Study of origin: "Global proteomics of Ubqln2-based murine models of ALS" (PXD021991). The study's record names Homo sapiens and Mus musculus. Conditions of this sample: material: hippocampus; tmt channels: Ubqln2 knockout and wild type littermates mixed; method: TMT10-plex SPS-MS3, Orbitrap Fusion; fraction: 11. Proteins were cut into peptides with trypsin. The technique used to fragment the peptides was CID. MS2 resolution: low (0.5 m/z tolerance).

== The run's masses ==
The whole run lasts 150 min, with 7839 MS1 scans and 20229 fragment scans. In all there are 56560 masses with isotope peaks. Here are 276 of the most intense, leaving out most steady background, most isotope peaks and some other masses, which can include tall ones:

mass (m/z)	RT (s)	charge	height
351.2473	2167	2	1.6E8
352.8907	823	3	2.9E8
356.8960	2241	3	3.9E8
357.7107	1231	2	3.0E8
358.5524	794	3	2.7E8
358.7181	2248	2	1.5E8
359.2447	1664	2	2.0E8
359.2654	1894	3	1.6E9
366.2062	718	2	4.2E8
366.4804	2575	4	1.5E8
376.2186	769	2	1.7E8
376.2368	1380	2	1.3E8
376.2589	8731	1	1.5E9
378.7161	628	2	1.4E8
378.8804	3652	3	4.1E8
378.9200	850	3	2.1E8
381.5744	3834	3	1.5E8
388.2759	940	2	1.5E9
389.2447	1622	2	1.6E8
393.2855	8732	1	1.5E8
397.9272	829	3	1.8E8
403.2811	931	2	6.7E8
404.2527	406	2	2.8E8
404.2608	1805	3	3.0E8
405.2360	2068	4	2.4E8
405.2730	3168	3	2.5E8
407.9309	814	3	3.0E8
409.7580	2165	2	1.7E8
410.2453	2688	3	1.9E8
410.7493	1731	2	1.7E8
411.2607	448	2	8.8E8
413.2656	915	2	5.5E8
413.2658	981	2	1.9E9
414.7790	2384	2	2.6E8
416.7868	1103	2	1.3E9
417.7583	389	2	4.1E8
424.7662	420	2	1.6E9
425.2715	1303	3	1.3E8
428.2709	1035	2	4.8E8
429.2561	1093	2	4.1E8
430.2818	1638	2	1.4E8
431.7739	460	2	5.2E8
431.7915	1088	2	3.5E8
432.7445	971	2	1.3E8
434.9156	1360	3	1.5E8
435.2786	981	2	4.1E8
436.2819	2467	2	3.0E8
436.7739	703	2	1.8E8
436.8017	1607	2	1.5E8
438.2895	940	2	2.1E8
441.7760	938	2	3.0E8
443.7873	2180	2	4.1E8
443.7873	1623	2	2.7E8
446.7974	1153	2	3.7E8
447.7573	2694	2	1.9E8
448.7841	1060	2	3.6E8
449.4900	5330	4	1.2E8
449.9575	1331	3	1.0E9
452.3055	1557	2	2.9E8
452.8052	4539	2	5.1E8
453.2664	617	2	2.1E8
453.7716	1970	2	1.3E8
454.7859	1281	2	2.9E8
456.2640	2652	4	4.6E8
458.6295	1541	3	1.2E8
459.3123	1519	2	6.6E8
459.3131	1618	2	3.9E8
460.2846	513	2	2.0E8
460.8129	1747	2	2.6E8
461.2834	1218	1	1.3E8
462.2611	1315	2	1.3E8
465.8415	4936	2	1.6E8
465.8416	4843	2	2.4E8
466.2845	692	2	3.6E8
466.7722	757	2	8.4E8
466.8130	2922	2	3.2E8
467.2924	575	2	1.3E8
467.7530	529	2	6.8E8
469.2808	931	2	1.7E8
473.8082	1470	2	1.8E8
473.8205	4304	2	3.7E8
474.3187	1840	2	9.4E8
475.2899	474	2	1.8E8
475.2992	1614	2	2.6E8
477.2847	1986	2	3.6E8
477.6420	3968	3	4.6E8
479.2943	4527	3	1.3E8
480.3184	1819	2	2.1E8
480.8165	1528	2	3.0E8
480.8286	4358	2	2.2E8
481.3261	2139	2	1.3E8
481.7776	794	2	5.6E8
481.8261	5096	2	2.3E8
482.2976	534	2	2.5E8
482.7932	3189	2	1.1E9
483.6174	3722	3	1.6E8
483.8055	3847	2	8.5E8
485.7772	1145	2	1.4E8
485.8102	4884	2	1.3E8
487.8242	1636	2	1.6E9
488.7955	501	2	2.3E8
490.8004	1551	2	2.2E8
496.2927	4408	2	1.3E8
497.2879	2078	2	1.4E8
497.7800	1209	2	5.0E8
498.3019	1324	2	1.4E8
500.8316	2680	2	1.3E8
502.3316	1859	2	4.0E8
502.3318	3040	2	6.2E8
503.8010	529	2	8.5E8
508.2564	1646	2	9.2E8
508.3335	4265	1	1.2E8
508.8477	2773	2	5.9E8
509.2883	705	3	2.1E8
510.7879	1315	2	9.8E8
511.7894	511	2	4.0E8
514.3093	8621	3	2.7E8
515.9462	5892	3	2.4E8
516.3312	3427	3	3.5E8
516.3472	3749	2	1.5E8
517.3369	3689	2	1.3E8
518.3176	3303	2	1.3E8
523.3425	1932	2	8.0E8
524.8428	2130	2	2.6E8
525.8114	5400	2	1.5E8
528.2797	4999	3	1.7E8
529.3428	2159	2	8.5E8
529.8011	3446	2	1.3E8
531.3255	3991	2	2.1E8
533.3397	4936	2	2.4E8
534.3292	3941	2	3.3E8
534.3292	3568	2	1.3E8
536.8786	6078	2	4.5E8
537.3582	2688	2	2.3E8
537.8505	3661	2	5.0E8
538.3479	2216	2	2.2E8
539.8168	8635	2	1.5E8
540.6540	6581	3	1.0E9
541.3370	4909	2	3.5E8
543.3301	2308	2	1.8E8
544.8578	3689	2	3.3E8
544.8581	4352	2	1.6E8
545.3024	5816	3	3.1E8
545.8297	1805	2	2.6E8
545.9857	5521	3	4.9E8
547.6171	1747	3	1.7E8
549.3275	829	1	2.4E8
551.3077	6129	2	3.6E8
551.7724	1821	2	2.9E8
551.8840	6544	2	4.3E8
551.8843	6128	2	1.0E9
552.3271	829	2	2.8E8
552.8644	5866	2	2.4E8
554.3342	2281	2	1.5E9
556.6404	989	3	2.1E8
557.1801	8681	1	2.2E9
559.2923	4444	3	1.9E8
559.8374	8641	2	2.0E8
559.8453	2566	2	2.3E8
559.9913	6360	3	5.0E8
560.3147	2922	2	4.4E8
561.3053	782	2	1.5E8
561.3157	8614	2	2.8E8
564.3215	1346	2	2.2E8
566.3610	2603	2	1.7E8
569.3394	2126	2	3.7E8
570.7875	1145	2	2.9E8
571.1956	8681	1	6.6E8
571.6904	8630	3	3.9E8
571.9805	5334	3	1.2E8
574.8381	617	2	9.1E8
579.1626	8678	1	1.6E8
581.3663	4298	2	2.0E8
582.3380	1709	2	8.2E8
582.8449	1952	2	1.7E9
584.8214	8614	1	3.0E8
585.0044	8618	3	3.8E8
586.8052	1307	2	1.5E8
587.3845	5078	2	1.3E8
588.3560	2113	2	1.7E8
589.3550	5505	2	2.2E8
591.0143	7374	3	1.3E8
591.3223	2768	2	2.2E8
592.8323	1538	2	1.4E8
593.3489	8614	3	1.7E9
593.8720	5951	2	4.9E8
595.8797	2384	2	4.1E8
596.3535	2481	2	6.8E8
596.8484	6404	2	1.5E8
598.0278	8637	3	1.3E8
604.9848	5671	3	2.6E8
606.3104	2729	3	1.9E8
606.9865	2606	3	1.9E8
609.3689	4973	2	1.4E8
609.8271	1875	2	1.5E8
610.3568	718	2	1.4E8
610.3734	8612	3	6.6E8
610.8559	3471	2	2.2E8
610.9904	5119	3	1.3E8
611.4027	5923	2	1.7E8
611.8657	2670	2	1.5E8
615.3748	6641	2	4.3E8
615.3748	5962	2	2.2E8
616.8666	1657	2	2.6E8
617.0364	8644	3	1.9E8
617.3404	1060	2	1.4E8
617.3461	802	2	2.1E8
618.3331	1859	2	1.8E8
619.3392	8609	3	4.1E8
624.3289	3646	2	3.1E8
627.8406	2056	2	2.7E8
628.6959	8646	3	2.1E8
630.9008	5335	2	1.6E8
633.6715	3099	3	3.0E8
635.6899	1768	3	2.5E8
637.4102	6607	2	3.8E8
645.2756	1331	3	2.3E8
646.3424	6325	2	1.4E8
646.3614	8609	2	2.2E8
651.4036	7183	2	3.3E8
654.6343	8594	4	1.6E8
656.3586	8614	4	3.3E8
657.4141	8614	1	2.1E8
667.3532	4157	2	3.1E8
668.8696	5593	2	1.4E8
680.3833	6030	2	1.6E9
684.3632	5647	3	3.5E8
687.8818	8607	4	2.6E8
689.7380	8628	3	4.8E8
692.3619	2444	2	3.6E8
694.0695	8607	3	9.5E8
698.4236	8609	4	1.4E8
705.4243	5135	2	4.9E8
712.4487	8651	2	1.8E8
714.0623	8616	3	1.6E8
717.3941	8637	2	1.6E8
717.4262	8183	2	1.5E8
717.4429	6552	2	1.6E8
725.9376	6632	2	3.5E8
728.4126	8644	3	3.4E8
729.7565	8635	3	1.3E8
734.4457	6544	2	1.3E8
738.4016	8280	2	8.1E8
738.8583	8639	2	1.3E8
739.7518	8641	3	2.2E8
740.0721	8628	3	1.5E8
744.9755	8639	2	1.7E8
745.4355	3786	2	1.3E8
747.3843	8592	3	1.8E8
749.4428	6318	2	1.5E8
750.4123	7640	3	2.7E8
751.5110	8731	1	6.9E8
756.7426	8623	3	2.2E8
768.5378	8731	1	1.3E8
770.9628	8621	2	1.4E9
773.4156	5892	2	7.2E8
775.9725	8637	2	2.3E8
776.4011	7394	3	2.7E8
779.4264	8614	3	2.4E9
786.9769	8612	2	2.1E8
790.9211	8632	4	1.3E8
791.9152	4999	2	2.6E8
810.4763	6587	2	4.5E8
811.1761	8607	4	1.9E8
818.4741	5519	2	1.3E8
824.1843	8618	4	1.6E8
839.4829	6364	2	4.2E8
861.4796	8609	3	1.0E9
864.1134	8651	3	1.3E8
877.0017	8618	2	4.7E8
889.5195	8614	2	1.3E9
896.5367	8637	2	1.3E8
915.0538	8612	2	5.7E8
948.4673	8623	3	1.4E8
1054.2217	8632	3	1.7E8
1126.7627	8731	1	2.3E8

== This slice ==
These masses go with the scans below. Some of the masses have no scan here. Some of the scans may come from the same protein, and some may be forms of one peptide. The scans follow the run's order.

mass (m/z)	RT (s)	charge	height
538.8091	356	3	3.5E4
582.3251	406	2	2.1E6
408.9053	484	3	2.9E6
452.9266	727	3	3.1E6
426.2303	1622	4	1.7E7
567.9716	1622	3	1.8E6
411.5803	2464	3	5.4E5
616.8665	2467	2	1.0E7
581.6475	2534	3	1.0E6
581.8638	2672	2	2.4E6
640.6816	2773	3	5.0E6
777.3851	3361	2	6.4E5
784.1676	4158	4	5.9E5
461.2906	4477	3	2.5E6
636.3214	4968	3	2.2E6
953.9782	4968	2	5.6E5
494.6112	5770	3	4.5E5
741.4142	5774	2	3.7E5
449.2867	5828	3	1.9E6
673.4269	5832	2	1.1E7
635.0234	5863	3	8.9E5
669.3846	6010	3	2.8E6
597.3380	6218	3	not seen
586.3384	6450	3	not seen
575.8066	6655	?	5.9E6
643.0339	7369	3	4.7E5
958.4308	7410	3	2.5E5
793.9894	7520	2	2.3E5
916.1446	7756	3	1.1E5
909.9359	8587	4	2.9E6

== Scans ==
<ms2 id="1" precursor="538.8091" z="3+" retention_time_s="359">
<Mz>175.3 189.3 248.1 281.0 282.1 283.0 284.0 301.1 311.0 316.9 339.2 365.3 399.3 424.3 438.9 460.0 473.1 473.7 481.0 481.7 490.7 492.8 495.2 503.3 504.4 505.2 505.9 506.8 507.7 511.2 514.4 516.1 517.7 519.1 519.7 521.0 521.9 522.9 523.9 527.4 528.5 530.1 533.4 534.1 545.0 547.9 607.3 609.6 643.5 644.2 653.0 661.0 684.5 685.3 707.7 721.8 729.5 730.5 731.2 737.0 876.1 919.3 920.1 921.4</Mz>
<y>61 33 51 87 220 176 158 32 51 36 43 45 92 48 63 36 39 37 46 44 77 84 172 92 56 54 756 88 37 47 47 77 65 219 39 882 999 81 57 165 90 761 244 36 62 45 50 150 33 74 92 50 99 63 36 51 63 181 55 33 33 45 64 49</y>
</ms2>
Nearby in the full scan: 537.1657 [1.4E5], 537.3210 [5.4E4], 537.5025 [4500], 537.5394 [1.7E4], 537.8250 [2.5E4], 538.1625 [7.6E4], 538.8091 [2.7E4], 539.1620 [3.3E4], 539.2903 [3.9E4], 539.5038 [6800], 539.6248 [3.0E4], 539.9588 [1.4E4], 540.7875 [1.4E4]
Best hit: no reliable match

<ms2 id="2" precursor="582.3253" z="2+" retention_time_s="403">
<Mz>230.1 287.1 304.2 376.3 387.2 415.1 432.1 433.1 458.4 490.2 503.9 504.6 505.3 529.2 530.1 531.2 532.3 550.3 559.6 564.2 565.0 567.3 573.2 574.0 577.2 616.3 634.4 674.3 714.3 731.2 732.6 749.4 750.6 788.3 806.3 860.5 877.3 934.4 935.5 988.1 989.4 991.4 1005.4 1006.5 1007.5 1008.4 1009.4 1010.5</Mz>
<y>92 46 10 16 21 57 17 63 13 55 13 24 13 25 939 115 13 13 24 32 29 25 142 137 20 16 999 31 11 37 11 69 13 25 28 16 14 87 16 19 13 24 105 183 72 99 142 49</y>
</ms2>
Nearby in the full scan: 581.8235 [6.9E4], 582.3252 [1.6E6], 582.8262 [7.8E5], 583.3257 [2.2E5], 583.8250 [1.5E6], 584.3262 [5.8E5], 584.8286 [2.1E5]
Best hit: [TMT6plex]-GQDGSGGK[TMT6plex]
Confidence in the match: 0.99
Peaks accounted for: y5 (634.4) | b3 (530.1) | precursor-H2O++ (573.2) | b3 isotope (531.2) | y6 (749.4) | y2 (433.1) | y3 (490.2) | b1 (287.1) | b6 (731.2) | b5 (674.3) | b7 (788.3) | a2 (387.2)

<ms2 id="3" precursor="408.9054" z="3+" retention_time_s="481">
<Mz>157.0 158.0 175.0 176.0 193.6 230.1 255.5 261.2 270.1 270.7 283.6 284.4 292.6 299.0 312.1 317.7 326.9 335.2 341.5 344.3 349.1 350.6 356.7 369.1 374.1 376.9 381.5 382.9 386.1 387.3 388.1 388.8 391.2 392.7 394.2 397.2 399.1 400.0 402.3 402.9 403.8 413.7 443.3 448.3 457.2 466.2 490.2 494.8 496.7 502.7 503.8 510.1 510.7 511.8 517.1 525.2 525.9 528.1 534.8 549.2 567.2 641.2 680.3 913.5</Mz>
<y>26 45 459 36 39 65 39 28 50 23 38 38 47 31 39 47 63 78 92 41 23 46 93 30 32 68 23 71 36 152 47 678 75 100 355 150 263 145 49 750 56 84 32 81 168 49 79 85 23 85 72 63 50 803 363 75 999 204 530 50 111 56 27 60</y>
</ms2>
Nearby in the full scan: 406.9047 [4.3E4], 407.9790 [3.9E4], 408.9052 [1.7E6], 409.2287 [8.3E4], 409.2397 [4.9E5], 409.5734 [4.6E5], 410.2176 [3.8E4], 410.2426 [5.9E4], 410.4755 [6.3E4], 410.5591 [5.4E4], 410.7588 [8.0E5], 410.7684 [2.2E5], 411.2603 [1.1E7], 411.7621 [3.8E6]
Best hit: [TMT6plex]-RPTIESHR
Confidence in the match: 0.99
Peaks accounted for: b7++ (525.9) | precursor-H2O+++ (402.9) | y1 (175.0) | y3 (399.1) | y4 (528.1) | b6++ (457.2) | b3-NH3 (567.2) | b5++ (413.7) | b6-H2O++ (448.3) | b6 (913.5) | y5 (641.2) | b2-NH3 (466.2) | y1-NH3 (158.0) | y2 (312.1) | b1 (386.1)

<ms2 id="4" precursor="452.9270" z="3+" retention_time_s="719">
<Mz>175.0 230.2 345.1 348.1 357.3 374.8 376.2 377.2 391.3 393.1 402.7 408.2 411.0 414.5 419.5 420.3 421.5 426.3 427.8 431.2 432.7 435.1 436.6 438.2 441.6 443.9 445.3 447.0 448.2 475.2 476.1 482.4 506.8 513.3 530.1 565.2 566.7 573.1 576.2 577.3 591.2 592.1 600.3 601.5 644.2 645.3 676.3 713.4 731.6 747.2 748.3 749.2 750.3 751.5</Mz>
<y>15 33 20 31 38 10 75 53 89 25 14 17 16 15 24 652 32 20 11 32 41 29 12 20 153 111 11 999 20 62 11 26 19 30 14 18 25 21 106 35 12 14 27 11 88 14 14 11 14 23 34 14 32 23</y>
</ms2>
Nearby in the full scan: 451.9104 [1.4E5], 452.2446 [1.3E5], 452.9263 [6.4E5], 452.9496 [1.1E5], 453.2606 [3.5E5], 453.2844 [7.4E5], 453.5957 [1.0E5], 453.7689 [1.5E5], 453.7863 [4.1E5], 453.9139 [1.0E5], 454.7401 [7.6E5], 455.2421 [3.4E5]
Best hit: [TMT6plex]-DNNAHTVK[TMT6plex]
Confidence in the match: 0.99
Peaks accounted for: precursor-H2O+++ (447.0) | b6++ (441.6) | y3 (576.2) | b5++ (391.3) | b4 (644.2) | y1 (376.2) | y2 (475.2) | y4++ (357.3) | y3 isotope (577.3) | a2 (431.2) | b3 (573.1) | b4 isotope (645.3) | y2 isotope (476.1)

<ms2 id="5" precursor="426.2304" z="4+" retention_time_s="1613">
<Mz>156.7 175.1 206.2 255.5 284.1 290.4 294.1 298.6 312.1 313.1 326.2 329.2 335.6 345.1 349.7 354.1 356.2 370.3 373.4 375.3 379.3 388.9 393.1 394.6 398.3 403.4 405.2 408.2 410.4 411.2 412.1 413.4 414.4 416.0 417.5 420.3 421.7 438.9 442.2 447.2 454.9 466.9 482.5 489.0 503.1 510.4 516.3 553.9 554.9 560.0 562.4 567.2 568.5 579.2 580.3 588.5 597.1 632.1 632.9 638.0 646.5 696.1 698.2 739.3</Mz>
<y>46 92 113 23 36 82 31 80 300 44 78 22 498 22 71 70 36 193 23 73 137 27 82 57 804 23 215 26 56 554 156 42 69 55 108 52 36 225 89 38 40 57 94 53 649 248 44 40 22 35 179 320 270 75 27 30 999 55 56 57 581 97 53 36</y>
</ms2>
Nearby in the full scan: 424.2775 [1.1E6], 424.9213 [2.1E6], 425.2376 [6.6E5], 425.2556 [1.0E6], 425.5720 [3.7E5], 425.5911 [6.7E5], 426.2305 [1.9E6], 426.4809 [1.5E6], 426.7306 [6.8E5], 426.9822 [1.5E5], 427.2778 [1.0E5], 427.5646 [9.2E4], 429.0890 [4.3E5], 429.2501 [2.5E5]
Best hit: [TMT6plex]-VLHC[Carbamidomethyl]HQMGVVHR
Confidence in the match: 0.99
Peaks accounted for: b8++ (597.1) | b8+++ (398.3) | b6++ (503.1) | b9++ (646.5) | y3 (411.2) | b6+++ (335.6) | y5 (567.2) | y2 (312.1) | b7++ (568.5) | y4 (510.4) | b5++ (438.9) | b4++ (370.3) | y9++ (562.4) | y3 isotope (412.1) | b7+++ (379.3) | y3++ (206.2) | b10++ (696.1) | y8++ (482.5) | y1 (175.1) | b2 (442.2) | b3++ (290.4) | y6++ (349.7) | y6 (698.2) | b4 (739.3) | y2-H2O (294.1) | b1 (329.2)

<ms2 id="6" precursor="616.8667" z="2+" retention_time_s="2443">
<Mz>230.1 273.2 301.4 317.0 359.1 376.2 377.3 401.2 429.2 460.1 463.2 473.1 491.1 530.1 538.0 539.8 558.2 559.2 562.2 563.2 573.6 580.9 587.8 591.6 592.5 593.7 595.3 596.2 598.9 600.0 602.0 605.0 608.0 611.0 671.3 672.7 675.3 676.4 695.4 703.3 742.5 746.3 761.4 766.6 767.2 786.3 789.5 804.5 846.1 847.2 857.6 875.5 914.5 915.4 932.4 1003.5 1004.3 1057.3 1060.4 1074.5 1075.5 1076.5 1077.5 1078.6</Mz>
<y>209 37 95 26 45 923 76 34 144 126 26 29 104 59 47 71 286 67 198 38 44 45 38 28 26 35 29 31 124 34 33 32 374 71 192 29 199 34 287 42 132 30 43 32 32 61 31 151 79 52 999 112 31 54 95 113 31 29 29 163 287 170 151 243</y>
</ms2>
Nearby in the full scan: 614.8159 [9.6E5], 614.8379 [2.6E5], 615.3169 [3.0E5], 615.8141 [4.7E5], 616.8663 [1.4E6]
Best hit: [TMT6plex]-AQEIADK[TMT6plex]
Confidence in the match: 0.99
Peaks accounted for: b6 (857.6) | y1 (376.2) | precursor-H2O++ (608.0) | b3 (558.2) | y4 (675.3) | y3 (562.2) | b4 (671.3) | y5 (804.5) | b2 (429.2) | b5 (742.5) | y2 (491.1) | y6 (932.4) | y1 isotope (377.3) | b3 isotope (559.2) | y5-H2O (786.3) | a3 (530.1) | y6-NH3 (915.4) | y1-NH3 (359.1) | y3 isotope (563.2) | a1 (273.2) | y4 isotope (676.4) | a2 (401.2) | y6-H2O (914.5)

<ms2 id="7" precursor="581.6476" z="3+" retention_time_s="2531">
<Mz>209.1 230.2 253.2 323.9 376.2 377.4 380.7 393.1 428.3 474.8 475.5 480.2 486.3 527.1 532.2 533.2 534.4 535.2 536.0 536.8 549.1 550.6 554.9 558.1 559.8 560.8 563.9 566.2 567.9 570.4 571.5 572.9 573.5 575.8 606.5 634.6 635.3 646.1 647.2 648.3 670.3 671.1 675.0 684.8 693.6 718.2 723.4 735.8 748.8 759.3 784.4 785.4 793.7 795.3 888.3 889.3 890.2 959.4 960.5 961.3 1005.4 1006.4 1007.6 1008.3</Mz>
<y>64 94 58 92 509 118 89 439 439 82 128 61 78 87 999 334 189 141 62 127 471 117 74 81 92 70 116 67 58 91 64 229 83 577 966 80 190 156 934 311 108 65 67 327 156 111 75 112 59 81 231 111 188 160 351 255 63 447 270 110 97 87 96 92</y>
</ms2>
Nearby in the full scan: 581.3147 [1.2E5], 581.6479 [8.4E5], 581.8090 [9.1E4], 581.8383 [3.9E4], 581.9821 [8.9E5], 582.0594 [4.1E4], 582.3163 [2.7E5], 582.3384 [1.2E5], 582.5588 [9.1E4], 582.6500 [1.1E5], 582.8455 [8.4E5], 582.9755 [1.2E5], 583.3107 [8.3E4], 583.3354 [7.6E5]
Best hit: [TMT6plex]-QGAC[Carbamidomethyl]LEAHDGVK[TMT6plex]
Confidence in the match: 0.99
Peaks accounted for: y3 (532.2) | b9++ (606.5) | y4 (647.2) | precursor-H2O+++ (575.8) | y1 (376.2) | y8++ or b8++ (549.1) | b7 (959.4) | y6++ (428.3) | b6 (888.3) | y3 isotope (533.2) | b11++ (684.8) | y4 isotope (648.3) | b7 isotope (960.5) | b6 isotope (889.3) | y5 (784.4) | b10++ (635.3) | y1 isotope (377.4) | y5 isotope (785.4) | b5 (759.3) | b3 (486.3) | b7++ (480.2)

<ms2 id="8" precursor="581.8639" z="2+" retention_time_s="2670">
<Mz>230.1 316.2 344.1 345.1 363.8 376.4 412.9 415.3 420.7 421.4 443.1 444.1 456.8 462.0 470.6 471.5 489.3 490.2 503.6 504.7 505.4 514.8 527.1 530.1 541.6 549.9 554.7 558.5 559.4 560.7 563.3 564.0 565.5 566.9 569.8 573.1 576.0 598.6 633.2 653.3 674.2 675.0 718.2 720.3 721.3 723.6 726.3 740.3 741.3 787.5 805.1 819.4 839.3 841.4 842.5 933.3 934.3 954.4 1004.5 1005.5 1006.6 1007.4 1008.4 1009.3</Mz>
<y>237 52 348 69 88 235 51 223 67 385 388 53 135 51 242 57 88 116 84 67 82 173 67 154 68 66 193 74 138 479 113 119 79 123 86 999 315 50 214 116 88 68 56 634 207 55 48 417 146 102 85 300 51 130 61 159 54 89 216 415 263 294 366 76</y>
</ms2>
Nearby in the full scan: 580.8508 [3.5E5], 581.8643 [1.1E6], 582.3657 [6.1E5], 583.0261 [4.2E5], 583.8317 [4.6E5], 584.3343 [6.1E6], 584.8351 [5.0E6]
Best hit: [TMT6plex]-NVSGSLK[TMT6plex]
Confidence in the match: 0.99
Peaks accounted for: precursor-H2O++ (573.1) | y5 (720.3) | b2 (443.1) | b1 (344.1) | y3 (576.0) | y6 (819.4) | y1 (376.4) | a2 (415.3) | y4 (633.2) | y5 isotope (721.3) | b3 (530.1) | b6 (787.5) | y2 (489.3) | b5 (674.2) | b2 isotope (444.1) | a1 (316.2)

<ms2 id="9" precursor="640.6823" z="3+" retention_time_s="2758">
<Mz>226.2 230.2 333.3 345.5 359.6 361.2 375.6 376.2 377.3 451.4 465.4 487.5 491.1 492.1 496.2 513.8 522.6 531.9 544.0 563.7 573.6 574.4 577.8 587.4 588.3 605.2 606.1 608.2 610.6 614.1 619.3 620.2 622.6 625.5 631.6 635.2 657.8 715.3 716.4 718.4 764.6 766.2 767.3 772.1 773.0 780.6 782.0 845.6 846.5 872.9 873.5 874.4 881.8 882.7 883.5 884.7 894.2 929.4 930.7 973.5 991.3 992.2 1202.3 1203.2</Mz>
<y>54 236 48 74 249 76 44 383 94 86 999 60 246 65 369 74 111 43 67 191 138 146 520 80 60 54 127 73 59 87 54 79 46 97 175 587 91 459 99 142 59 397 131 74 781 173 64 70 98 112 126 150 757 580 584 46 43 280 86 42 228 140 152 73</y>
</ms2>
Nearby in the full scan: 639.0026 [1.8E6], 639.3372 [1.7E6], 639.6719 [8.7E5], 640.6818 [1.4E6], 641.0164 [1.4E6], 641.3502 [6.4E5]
Best hit: [TMT6plex]-MK[TMT6plex]PNPQC[Carbamidomethyl]DDK[TMT6plex]
Confidence in the match: 0.99
Peaks accounted for: b4++ (465.4) | b9++ (773.0) | b6++ (577.8) | b8++ (715.3) | y4 (766.2) | y1 (376.2) | y6++ (496.2) | b4 (929.4) | b2++ (359.6) | y2 (491.1) | y6 (991.3) | y9++ (780.6) | y8 (1202.3) | b2 (718.4) | y6 isotope (992.2) | y4 isotope (767.3) | y3 (606.1) | y1 isotope (377.3) | b7++ (657.8) | b1 (361.2) | b5++ (513.8) | y8 isotope (1203.2) | y2 isotope (492.1) | y5 (894.2)

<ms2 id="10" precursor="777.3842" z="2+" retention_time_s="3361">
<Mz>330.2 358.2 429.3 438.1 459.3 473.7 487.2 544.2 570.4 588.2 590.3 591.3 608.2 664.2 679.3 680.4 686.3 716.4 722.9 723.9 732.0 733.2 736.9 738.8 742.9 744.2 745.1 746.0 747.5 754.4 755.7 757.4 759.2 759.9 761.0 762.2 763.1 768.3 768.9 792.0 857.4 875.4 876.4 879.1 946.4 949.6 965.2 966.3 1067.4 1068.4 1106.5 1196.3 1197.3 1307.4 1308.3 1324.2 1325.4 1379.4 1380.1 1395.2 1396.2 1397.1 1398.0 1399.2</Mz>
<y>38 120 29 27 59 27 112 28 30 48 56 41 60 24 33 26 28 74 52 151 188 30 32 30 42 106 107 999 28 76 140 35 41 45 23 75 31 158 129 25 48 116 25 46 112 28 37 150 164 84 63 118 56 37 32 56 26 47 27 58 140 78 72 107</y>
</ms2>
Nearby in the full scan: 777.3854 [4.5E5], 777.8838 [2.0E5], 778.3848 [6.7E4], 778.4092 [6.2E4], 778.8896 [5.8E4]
Best hit: [TMT6plex]-QETSSLAC[Carbamidomethyl]C[Carbamidomethyl]LR
Confidence in the match: 0.99
Peaks accounted for: y9 (1067.4) | precursor-H2O++ (768.3) | y8 (966.3) | b1 (358.2) | y10 (1196.3) | b6 (875.4) | b2 (487.2) | b7 (946.4) | b5-H2O (744.2) | y9 isotope (1068.4) | b5 (762.2) | b8 (1106.5) | y4 (608.2) | a2 (459.3) | y10 isotope (1197.3) | b3 (588.2) | b6-H2O (857.4) | a1 (330.2) | y5 (679.3) | b5 isotope (763.1) | b6 isotope (876.4)

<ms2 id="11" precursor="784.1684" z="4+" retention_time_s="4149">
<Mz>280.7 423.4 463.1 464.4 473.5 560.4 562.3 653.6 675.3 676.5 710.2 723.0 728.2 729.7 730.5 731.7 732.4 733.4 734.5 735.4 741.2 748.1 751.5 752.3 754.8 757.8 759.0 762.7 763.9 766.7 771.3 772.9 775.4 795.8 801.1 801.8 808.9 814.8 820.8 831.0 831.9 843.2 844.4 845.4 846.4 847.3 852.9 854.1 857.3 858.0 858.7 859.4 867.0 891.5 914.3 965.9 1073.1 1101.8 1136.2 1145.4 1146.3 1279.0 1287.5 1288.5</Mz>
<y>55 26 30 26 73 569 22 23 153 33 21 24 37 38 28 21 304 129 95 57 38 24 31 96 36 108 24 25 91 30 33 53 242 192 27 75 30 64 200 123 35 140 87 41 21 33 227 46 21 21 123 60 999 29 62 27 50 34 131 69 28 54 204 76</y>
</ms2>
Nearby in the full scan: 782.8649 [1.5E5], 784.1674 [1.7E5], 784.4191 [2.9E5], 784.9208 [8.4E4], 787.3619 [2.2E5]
Best hit: [TMT6plex]-TQEK[TMT6plex]PEGTETTAPTTNGSLGDPSK[TMT6plex]
Confidence in the match: 0.99
Peaks accounted for: b12++ (867.0) | y3 (560.4) | y5 (732.4) | b21++ or y11-H2O (1287.5) | y4 (675.3) | b18-H2O++ (1136.2) | y5 isotope (733.4) | b11++ (831.0) | b18++ (1145.4) | b16++ (1073.1) | b17++ (1101.8)

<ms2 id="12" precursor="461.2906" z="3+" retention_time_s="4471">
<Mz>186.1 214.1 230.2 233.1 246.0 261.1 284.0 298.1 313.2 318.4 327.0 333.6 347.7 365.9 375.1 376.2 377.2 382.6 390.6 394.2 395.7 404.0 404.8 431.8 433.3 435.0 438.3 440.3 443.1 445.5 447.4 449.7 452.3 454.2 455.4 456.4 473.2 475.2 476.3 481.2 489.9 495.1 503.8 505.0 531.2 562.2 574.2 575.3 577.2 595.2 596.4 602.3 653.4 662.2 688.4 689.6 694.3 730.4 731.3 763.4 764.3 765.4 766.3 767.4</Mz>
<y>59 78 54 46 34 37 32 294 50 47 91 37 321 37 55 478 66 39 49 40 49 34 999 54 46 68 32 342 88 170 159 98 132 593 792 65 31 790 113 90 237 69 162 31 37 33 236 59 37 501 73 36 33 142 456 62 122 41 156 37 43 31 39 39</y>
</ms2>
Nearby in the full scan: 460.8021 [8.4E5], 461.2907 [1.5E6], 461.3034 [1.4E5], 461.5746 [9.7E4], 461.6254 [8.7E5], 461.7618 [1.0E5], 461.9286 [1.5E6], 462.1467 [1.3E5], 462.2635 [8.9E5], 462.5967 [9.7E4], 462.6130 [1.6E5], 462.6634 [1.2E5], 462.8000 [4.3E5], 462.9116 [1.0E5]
Best hit: [TMT6plex]-LDHVNVVK[TMT6plex]
Confidence in the match: 0.98
Peaks accounted for: b5++ (404.8) | precursor-H2O+++ (455.4) | y2 (475.2) | b6++ (454.2) | b3 (595.2) | y1 (376.2) | y4 (688.4) | b4++ (347.7) | b3++ (298.1) | y3 (574.2) | b7++ (503.8) | b4 (694.3) | y2 isotope (476.3) | b3 isotope (596.4) | y1 isotope (377.2) | y4 isotope (689.6) | y3 isotope (575.3) | y5++ (394.2) | b3-H2O (577.2)

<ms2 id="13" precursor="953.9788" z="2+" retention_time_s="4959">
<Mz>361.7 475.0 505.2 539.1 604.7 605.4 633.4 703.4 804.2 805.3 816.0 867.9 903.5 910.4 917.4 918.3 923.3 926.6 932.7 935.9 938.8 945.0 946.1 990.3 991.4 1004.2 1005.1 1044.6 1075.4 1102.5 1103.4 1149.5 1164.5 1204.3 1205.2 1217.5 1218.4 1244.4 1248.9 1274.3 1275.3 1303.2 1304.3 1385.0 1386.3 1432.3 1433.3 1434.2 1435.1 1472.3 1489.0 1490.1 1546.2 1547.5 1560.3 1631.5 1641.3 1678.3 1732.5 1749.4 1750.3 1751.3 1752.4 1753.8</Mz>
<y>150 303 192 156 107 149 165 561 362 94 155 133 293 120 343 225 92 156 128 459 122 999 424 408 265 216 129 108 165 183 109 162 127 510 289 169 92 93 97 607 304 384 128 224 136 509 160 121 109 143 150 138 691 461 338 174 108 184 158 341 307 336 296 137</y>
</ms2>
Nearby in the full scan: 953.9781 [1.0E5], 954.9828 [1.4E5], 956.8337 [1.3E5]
Best hit: [TMT6plex]-MGSQGNLSAEVEQATR
Confidence in the match: 0.99
Peaks accounted for: precursor-H2O++ (945.0) | y12 (1274.3) | b10 (1204.3) | b12 (1432.3) | y9 (990.3) | b11 (1303.2) | b6 (804.2) | b7 (917.4) | b13 (1560.3) | y12 isotope (1275.3) | y4 (475.0) | b10 isotope (1205.2) | y9 isotope (991.4) | b7 isotope (918.3) | b8 (1004.2) | b3 (505.2) | b14 (1631.5) | y11 (1217.5) | b9 (1075.4) | b12 isotope (1433.3) | b15 (1732.5) | y14-NH3 (1472.3) | b8 isotope (1005.1) | b11 isotope (1304.3) | b6 isotope (805.3) | y11 isotope (1218.4)

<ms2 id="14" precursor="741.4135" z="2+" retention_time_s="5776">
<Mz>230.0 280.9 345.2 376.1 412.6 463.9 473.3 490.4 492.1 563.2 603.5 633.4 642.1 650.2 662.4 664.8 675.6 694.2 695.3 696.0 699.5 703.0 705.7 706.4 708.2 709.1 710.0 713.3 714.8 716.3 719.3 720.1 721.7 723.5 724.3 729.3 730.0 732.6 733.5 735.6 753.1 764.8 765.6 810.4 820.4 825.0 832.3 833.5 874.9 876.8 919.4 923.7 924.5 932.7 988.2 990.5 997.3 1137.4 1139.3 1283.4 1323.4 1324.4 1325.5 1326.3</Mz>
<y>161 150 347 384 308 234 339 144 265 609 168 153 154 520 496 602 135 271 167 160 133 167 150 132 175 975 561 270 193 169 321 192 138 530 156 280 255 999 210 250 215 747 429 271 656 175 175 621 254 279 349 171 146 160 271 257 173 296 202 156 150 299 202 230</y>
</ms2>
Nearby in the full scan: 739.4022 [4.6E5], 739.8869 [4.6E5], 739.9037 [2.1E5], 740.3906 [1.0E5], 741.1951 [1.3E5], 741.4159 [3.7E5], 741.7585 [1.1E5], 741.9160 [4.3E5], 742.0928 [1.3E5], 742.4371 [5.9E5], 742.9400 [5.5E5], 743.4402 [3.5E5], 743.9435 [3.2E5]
Best hit: [TMT6plex]-DFAVGIC[Carbamidomethyl]NK[TMT6plex]
Confidence in the match: 0.99
Peaks accounted for: precursor-H2O++ (732.6) | y5 (820.4) | b3 (563.2) | y3 (650.2) | b4 (662.4) | y1 (376.1) | y6 (919.4) | b1 (345.2) | b5 (719.3) | y8 (1137.4) | b2 (492.1) | y7 (990.5) | b5 isotope (720.1) | b6 (832.3) | y2 (490.4)

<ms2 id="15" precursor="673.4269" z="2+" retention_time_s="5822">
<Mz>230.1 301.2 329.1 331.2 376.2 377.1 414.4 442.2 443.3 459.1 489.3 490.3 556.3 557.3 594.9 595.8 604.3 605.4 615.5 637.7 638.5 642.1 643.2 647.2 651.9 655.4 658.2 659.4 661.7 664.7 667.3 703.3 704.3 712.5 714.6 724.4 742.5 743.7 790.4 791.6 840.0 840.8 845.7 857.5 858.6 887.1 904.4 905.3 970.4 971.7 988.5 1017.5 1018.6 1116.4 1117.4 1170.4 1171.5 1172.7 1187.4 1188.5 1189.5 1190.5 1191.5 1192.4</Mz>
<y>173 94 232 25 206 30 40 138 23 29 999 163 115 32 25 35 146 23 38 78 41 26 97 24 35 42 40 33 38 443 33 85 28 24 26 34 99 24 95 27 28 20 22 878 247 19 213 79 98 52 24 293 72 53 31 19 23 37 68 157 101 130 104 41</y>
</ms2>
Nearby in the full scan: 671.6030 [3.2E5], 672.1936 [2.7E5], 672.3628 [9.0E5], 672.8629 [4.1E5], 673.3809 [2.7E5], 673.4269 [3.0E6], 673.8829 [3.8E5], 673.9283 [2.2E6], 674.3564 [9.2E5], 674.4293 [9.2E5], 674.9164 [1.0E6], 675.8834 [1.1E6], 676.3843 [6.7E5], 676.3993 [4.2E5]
Best hit: [TMT6plex]-VINSVDIK[TMT6plex]
Confidence in the match: 0.99
Peaks accounted for: y2 (489.3) | b6 (857.5) | precursor-H2O++ (664.7) | y7 (1017.5) | b6 isotope (858.6) | b1 (329.1) | y6 (904.4) | y1 (376.2) | y2 isotope (490.3) | y3 (604.3) | b2 (442.2) | b3 (556.3) | b7 (970.4) | b4 (643.2) | y5 (790.4) | a1 (301.2) | y4 (703.3) | y6 isotope (905.3) | y7 isotope (1018.6) | a2 (414.4) | b5-H2O (724.4) | b3 isotope (557.3) | y1 isotope (377.1) | y4 isotope (704.3) | y5 isotope (791.6) | y3 isotope (605.4) | b2 isotope (443.3)

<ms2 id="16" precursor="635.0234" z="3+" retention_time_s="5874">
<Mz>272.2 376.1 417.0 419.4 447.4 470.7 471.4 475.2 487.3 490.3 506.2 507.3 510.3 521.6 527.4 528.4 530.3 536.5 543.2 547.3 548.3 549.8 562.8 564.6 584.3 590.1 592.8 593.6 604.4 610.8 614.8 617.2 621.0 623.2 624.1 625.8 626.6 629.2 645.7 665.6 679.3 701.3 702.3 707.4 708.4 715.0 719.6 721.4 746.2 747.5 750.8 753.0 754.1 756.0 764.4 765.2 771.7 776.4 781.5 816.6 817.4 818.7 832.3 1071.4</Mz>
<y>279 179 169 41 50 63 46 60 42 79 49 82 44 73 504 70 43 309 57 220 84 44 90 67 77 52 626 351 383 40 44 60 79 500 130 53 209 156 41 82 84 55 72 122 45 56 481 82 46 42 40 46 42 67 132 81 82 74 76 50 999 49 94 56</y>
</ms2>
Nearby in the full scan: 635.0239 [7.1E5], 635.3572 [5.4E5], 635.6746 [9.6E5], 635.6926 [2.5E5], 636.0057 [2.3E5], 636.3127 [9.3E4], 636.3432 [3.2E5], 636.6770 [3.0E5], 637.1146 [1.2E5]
Best hit: [TMT6plex]-DVVAQESLLDGGNK[TMT6plex]
Confidence in the match: 0.99
Peaks accounted for: b9++ (592.8) | b8-H2O++ (527.4) | y5 (719.6) | y4 (604.4) | b8++ (536.5) | b3++ (272.2) | y3 (547.3) | y1 (376.1) | y6++ (417.0) | precursor-H2O+++ (629.2) | b13++ (764.4) | b12++ (707.4) | y6 (832.3) | y3 isotope (548.3) | b11++ (679.3) | y12-H2O++ (721.4) | y2 (490.3) | y5-NH3 (702.3) | b3 (543.2) | y5-H2O (701.3) | y3-NH3 (530.3)

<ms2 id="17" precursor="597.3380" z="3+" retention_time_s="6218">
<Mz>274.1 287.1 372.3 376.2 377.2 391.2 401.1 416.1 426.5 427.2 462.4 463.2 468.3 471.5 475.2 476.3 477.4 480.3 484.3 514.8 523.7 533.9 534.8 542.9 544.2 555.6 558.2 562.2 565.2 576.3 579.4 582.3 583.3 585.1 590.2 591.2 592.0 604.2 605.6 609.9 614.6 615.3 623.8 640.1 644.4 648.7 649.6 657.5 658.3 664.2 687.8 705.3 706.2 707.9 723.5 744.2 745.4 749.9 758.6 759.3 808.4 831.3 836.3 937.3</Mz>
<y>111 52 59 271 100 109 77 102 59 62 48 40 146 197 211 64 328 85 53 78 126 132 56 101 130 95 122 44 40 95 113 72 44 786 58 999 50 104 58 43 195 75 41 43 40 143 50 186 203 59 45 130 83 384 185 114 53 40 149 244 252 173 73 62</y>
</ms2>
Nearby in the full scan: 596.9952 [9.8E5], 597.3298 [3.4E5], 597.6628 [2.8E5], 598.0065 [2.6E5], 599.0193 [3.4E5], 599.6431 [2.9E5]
Best hit: [TMT6plex]-LGSSGLGSASSIQAAVR
Confidence in the match: 0.90
Peaks accounted for: precursor-H2O+++ (591.2) | b16++ (808.4) | b15++ (759.3) | y6 (657.5) | b14++ (723.5) | y8 (831.3) | y5 (544.2) | y11++ or b10++ (523.7) | b11-H2O++ (558.2) | y7 or b6 (744.2) | y2 (274.1) | y4 or y8++ (416.1) | b9++ (480.3) | b12++ (623.8)

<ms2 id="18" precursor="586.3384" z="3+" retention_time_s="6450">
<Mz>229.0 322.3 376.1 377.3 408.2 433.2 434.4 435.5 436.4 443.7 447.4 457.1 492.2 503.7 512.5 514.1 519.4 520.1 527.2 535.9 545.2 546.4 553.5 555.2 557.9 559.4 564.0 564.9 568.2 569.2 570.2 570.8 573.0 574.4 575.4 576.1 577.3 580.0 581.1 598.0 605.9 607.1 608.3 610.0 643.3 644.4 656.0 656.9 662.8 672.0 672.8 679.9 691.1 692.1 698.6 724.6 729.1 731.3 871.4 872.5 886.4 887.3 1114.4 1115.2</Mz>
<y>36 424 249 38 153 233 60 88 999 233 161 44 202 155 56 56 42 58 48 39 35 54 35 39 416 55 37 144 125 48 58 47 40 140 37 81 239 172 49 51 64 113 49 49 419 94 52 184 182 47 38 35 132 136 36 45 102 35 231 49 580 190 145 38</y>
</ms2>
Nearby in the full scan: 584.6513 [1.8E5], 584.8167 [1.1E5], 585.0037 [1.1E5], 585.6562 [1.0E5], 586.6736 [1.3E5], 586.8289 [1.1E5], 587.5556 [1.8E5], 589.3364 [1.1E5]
Best hit: [TMT6plex]-IATENGAPMPLGK[TMT6plex]
Confidence in the match: 0.99
Peaks accounted for: y6++ (436.4) | b7 (886.4) | y4++ (322.3) | y4 (643.3) | b9++ (557.9) | y1 (376.1) | b7++ (443.7) | y2 (433.2) | y6 (871.4) | b8++ (492.2) | b7 isotope (887.3) | b11++ (662.8) | b6++ (408.2) | b9 (1114.4) | b12++ (691.1) | y4 isotope (644.4) | y3 (546.4) | y6 isotope (872.5) | y1 isotope (377.3)

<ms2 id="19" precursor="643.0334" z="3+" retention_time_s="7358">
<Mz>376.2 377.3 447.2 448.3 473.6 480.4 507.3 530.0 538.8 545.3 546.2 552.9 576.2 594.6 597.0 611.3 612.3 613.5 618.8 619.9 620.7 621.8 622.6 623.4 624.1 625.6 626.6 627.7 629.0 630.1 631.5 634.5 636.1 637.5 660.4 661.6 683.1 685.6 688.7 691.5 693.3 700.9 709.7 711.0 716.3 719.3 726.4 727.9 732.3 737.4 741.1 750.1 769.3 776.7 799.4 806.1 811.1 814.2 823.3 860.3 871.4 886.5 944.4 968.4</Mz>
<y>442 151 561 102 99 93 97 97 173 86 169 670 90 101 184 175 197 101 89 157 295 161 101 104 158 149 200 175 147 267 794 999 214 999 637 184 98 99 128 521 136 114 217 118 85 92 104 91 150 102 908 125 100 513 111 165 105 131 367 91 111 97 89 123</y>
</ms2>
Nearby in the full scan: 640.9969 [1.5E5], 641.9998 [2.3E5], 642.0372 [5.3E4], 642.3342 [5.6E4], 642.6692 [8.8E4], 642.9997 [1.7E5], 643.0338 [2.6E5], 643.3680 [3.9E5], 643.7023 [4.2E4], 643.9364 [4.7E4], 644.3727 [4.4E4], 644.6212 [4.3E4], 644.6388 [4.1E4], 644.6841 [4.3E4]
Best hit: [TMT6plex]-FYTVINHYNVAK[TMT6plex]
Confidence in the match: 0.99
Peaks accounted for: b8++ (634.5) | b10++ (741.1) | b7++ (552.9) | y4 (660.4) | y2 (447.2) | b9++ (691.5) | b11++ (776.7) | y1 (376.2) | y5 (823.3) | y4 isotope (661.6) | y3 (546.2) | y1 isotope (377.3) | y2 isotope (448.3)

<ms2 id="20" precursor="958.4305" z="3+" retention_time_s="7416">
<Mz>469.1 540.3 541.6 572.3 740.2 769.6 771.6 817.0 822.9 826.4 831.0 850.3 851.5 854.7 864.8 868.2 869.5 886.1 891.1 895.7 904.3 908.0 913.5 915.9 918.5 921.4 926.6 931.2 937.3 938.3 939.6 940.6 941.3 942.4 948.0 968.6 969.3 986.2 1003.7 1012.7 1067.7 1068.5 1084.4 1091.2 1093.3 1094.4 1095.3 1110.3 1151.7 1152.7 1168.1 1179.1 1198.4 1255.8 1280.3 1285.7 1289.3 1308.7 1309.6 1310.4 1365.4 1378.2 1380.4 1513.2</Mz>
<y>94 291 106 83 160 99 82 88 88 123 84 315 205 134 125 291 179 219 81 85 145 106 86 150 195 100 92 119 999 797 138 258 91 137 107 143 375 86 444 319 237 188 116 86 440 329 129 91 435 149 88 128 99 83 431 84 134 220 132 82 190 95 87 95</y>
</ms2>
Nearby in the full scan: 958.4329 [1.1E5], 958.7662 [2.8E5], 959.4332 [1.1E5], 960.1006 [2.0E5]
Best hit: [Acetyl]-SAGGPC[Carbamidomethyl]PAGAGGGPGGSSC[Carbamidomethyl]PVGVSPGGVSMFR
Confidence in the match: 0.90
Peaks accounted for: y9 (937.3) | y22++ (1003.7) | y11 (1093.3) | y26++ (1151.7) | y28++ (1280.3) | b23++ (969.3) | y11 isotope (1094.4) | b24++ (1012.7) | y8 (850.3) | y4 (540.3) | b10 (868.2) | y24++ (1067.7) | y29++ (1308.7) | y8 isotope (851.5) | y18++ (869.5) | b8 (740.2) | y9++ (469.1) | b6 (572.3) | b21++ (891.1)

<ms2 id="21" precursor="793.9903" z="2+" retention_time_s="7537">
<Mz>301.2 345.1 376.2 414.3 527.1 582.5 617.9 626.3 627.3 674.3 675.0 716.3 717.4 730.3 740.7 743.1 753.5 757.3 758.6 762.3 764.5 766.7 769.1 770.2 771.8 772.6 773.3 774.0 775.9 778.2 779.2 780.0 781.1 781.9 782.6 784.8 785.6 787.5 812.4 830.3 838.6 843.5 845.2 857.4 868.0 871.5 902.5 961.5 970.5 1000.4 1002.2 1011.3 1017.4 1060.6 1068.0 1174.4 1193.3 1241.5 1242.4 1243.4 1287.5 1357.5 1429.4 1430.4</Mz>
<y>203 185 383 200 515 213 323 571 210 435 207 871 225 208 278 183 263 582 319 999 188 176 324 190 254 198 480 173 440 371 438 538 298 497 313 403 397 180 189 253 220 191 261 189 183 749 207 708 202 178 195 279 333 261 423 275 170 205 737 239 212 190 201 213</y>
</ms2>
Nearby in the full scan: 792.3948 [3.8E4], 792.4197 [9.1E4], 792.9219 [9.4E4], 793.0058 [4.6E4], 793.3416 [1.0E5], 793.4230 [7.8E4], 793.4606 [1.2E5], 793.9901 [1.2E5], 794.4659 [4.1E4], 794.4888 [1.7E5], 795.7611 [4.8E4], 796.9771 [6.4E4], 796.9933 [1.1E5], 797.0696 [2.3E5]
Best hit: [TMT6plex]-AILVMNPATAK[TMT6plex]
Confidence in the match: 0.99
Peaks accounted for: y5 (716.3) | b6 (871.5) | y7 (961.5) | b5 (757.3) | b4 (626.3) | b3 (527.1) | precursor-H2O++ (784.8) | y1 (376.2) | y8 (1060.6) | y6 (830.3) | y5 isotope (717.4) | b4 isotope (627.3) | b1 (301.2) | b2 (414.3) | y6-H2O (812.4)

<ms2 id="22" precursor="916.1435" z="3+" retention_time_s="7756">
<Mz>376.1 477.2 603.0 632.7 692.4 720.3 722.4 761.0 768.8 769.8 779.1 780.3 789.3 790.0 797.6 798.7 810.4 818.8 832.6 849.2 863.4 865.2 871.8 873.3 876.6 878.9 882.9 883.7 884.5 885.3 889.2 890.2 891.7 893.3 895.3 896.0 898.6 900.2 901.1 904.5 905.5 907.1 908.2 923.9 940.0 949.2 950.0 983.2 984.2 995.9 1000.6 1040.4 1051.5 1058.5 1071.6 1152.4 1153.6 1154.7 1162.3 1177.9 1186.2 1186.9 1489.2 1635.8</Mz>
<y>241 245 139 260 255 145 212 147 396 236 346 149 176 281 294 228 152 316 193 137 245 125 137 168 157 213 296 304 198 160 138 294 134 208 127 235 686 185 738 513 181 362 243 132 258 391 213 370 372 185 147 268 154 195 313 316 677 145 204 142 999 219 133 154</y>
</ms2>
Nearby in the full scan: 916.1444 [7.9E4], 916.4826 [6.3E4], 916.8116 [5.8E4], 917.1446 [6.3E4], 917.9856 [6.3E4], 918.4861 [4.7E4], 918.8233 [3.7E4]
Best hit: [TMT6plex]-NYGGVYVGLPSEAVNM[Oxidation]ASSQTK[TMT6plex]
Confidence in the match: 0.90
Peaks accounted for: b21++ (1186.2) | b13++ (768.8) | b16++ (949.2) | b17++ (984.2) | y5 (779.1) | b14++ (818.8) | b9 (1152.4) | b19++ (1071.6) | y15++ (882.9) | b16-H2O++ (940.0) | y4 (692.4) | y2 (477.2) | y1 (376.1) | b14 (1635.8) | y5 isotope (780.3) | b5 (720.3)

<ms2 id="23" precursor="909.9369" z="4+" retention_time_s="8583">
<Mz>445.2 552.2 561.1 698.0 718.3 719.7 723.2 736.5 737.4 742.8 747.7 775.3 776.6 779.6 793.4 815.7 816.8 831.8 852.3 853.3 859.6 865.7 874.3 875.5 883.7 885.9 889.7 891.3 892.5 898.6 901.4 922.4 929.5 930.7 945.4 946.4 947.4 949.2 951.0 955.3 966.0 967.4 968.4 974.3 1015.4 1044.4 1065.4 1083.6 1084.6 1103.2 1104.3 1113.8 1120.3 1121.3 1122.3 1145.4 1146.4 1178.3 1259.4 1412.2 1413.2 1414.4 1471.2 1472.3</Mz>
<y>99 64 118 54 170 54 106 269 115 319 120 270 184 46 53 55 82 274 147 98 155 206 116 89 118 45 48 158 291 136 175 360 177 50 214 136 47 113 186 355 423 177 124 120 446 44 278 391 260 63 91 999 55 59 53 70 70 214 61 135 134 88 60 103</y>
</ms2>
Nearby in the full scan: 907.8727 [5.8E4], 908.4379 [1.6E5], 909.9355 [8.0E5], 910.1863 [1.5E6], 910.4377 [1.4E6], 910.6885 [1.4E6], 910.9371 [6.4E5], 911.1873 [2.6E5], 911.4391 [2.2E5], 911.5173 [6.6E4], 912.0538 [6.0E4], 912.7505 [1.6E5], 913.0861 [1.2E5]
Best hit: no reliable match

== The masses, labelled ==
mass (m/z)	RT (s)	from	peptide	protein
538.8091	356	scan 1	unassigned	-
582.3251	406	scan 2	[TMT6plex]-GQDGSGGK[TMT6plex]	Parp1
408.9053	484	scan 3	[TMT6plex]-RPTIESHR	Camkk1
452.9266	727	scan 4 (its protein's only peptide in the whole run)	[TMT6plex]-DNNAHTVK[TMT6plex]	Xpo6 (rests on one peptide)
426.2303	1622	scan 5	[TMT6plex]-VLHC[Carbamidomethyl]HQMGVVHR	Camk2b (or a close relative)
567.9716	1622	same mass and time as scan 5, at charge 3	[TMT6plex]-VLHC[Carbamidomethyl]HQMGVVHR	Camk2b (or a close relative)
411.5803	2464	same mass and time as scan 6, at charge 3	[TMT6plex]-AQEIADK[TMT6plex]	Astn1
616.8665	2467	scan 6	[TMT6plex]-AQEIADK[TMT6plex]	Astn1
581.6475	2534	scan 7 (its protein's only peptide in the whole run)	[TMT6plex]-QGAC[Carbamidomethyl]LEAHDGVK[TMT6plex]	Nacad (rests on one peptide)
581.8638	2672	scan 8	[TMT6plex]-NVSGSLK[TMT6plex]	Stk4
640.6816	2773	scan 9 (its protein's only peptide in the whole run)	[TMT6plex]-MK[TMT6plex]PNPQC[Carbamidomethyl]DDK[TMT6plex]	Uba5 (rests on one peptide)
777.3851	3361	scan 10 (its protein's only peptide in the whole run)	[TMT6plex]-QETSSLAC[Carbamidomethyl]C[Carbamidomethyl]LR	Arfgef2 (rests on one peptide)
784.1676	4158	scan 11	[TMT6plex]-TQEK[TMT6plex]PEGTETTAPTTNGSLGDPSK[TMT6plex]	Lmcd1
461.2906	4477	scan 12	[TMT6plex]-LDHVNVVK[TMT6plex]	Camkk1
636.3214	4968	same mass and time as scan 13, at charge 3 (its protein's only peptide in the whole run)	[TMT6plex]-MGSQGNLSAEVEQATR	Atp6v1g2 (rests on one peptide)
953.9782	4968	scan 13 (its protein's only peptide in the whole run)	[TMT6plex]-MGSQGNLSAEVEQATR	Atp6v1g2 (rests on one peptide)
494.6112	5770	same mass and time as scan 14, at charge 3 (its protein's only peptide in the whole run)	[TMT6plex]-DFAVGIC[Carbamidomethyl]NK[TMT6plex]	Ints7 (rests on one peptide)
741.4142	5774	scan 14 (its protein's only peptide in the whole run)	[TMT6plex]-DFAVGIC[Carbamidomethyl]NK[TMT6plex]	Ints7 (rests on one peptide)
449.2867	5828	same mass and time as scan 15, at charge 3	[TMT6plex]-VINSVDIK[TMT6plex]	Wdr1
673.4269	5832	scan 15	[TMT6plex]-VINSVDIK[TMT6plex]	Wdr1
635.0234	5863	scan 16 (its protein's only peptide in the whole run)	[TMT6plex]-DVVAQESLLDGGNK[TMT6plex]	Agrn (rests on one peptide)
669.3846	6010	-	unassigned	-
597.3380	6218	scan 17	[TMT6plex]-LGSSGLGSASSIQAAVR	Huwe1
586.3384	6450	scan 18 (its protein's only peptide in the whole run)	[TMT6plex]-IATENGAPMPLGK[TMT6plex]	Svop (rests on one peptide)
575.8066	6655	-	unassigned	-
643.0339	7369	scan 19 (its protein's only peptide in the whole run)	[TMT6plex]-FYTVINHYNVAK[TMT6plex]	Nsg1 (rests on one peptide)
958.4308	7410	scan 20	[Acetyl]-SAGGPC[Carbamidomethyl]PAGAGGGPGGSSC[Carbamidomethyl]PVGVSPGGVSMFR	Gopc
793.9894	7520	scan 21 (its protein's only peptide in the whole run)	[TMT6plex]-AILVMNPATAK[TMT6plex]	Grid2 (rests on one peptide)
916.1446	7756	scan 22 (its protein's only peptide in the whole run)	[TMT6plex]-NYGGVYVGLPSEAVNM[Oxidation]ASSQTK[TMT6plex]	Overexpressed in colon carcinoma 1 protein homolog (P0C913) (rests on one peptide)
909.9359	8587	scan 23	unassigned	-

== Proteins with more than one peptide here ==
- Scans 3 and 12: 2 peptides of Calcium/calmodulin-dependent protein kinase kinase 1 (Camkk1, Q8VBY2). These scans cover residues 106-113 and 206-213 of its 505 residues.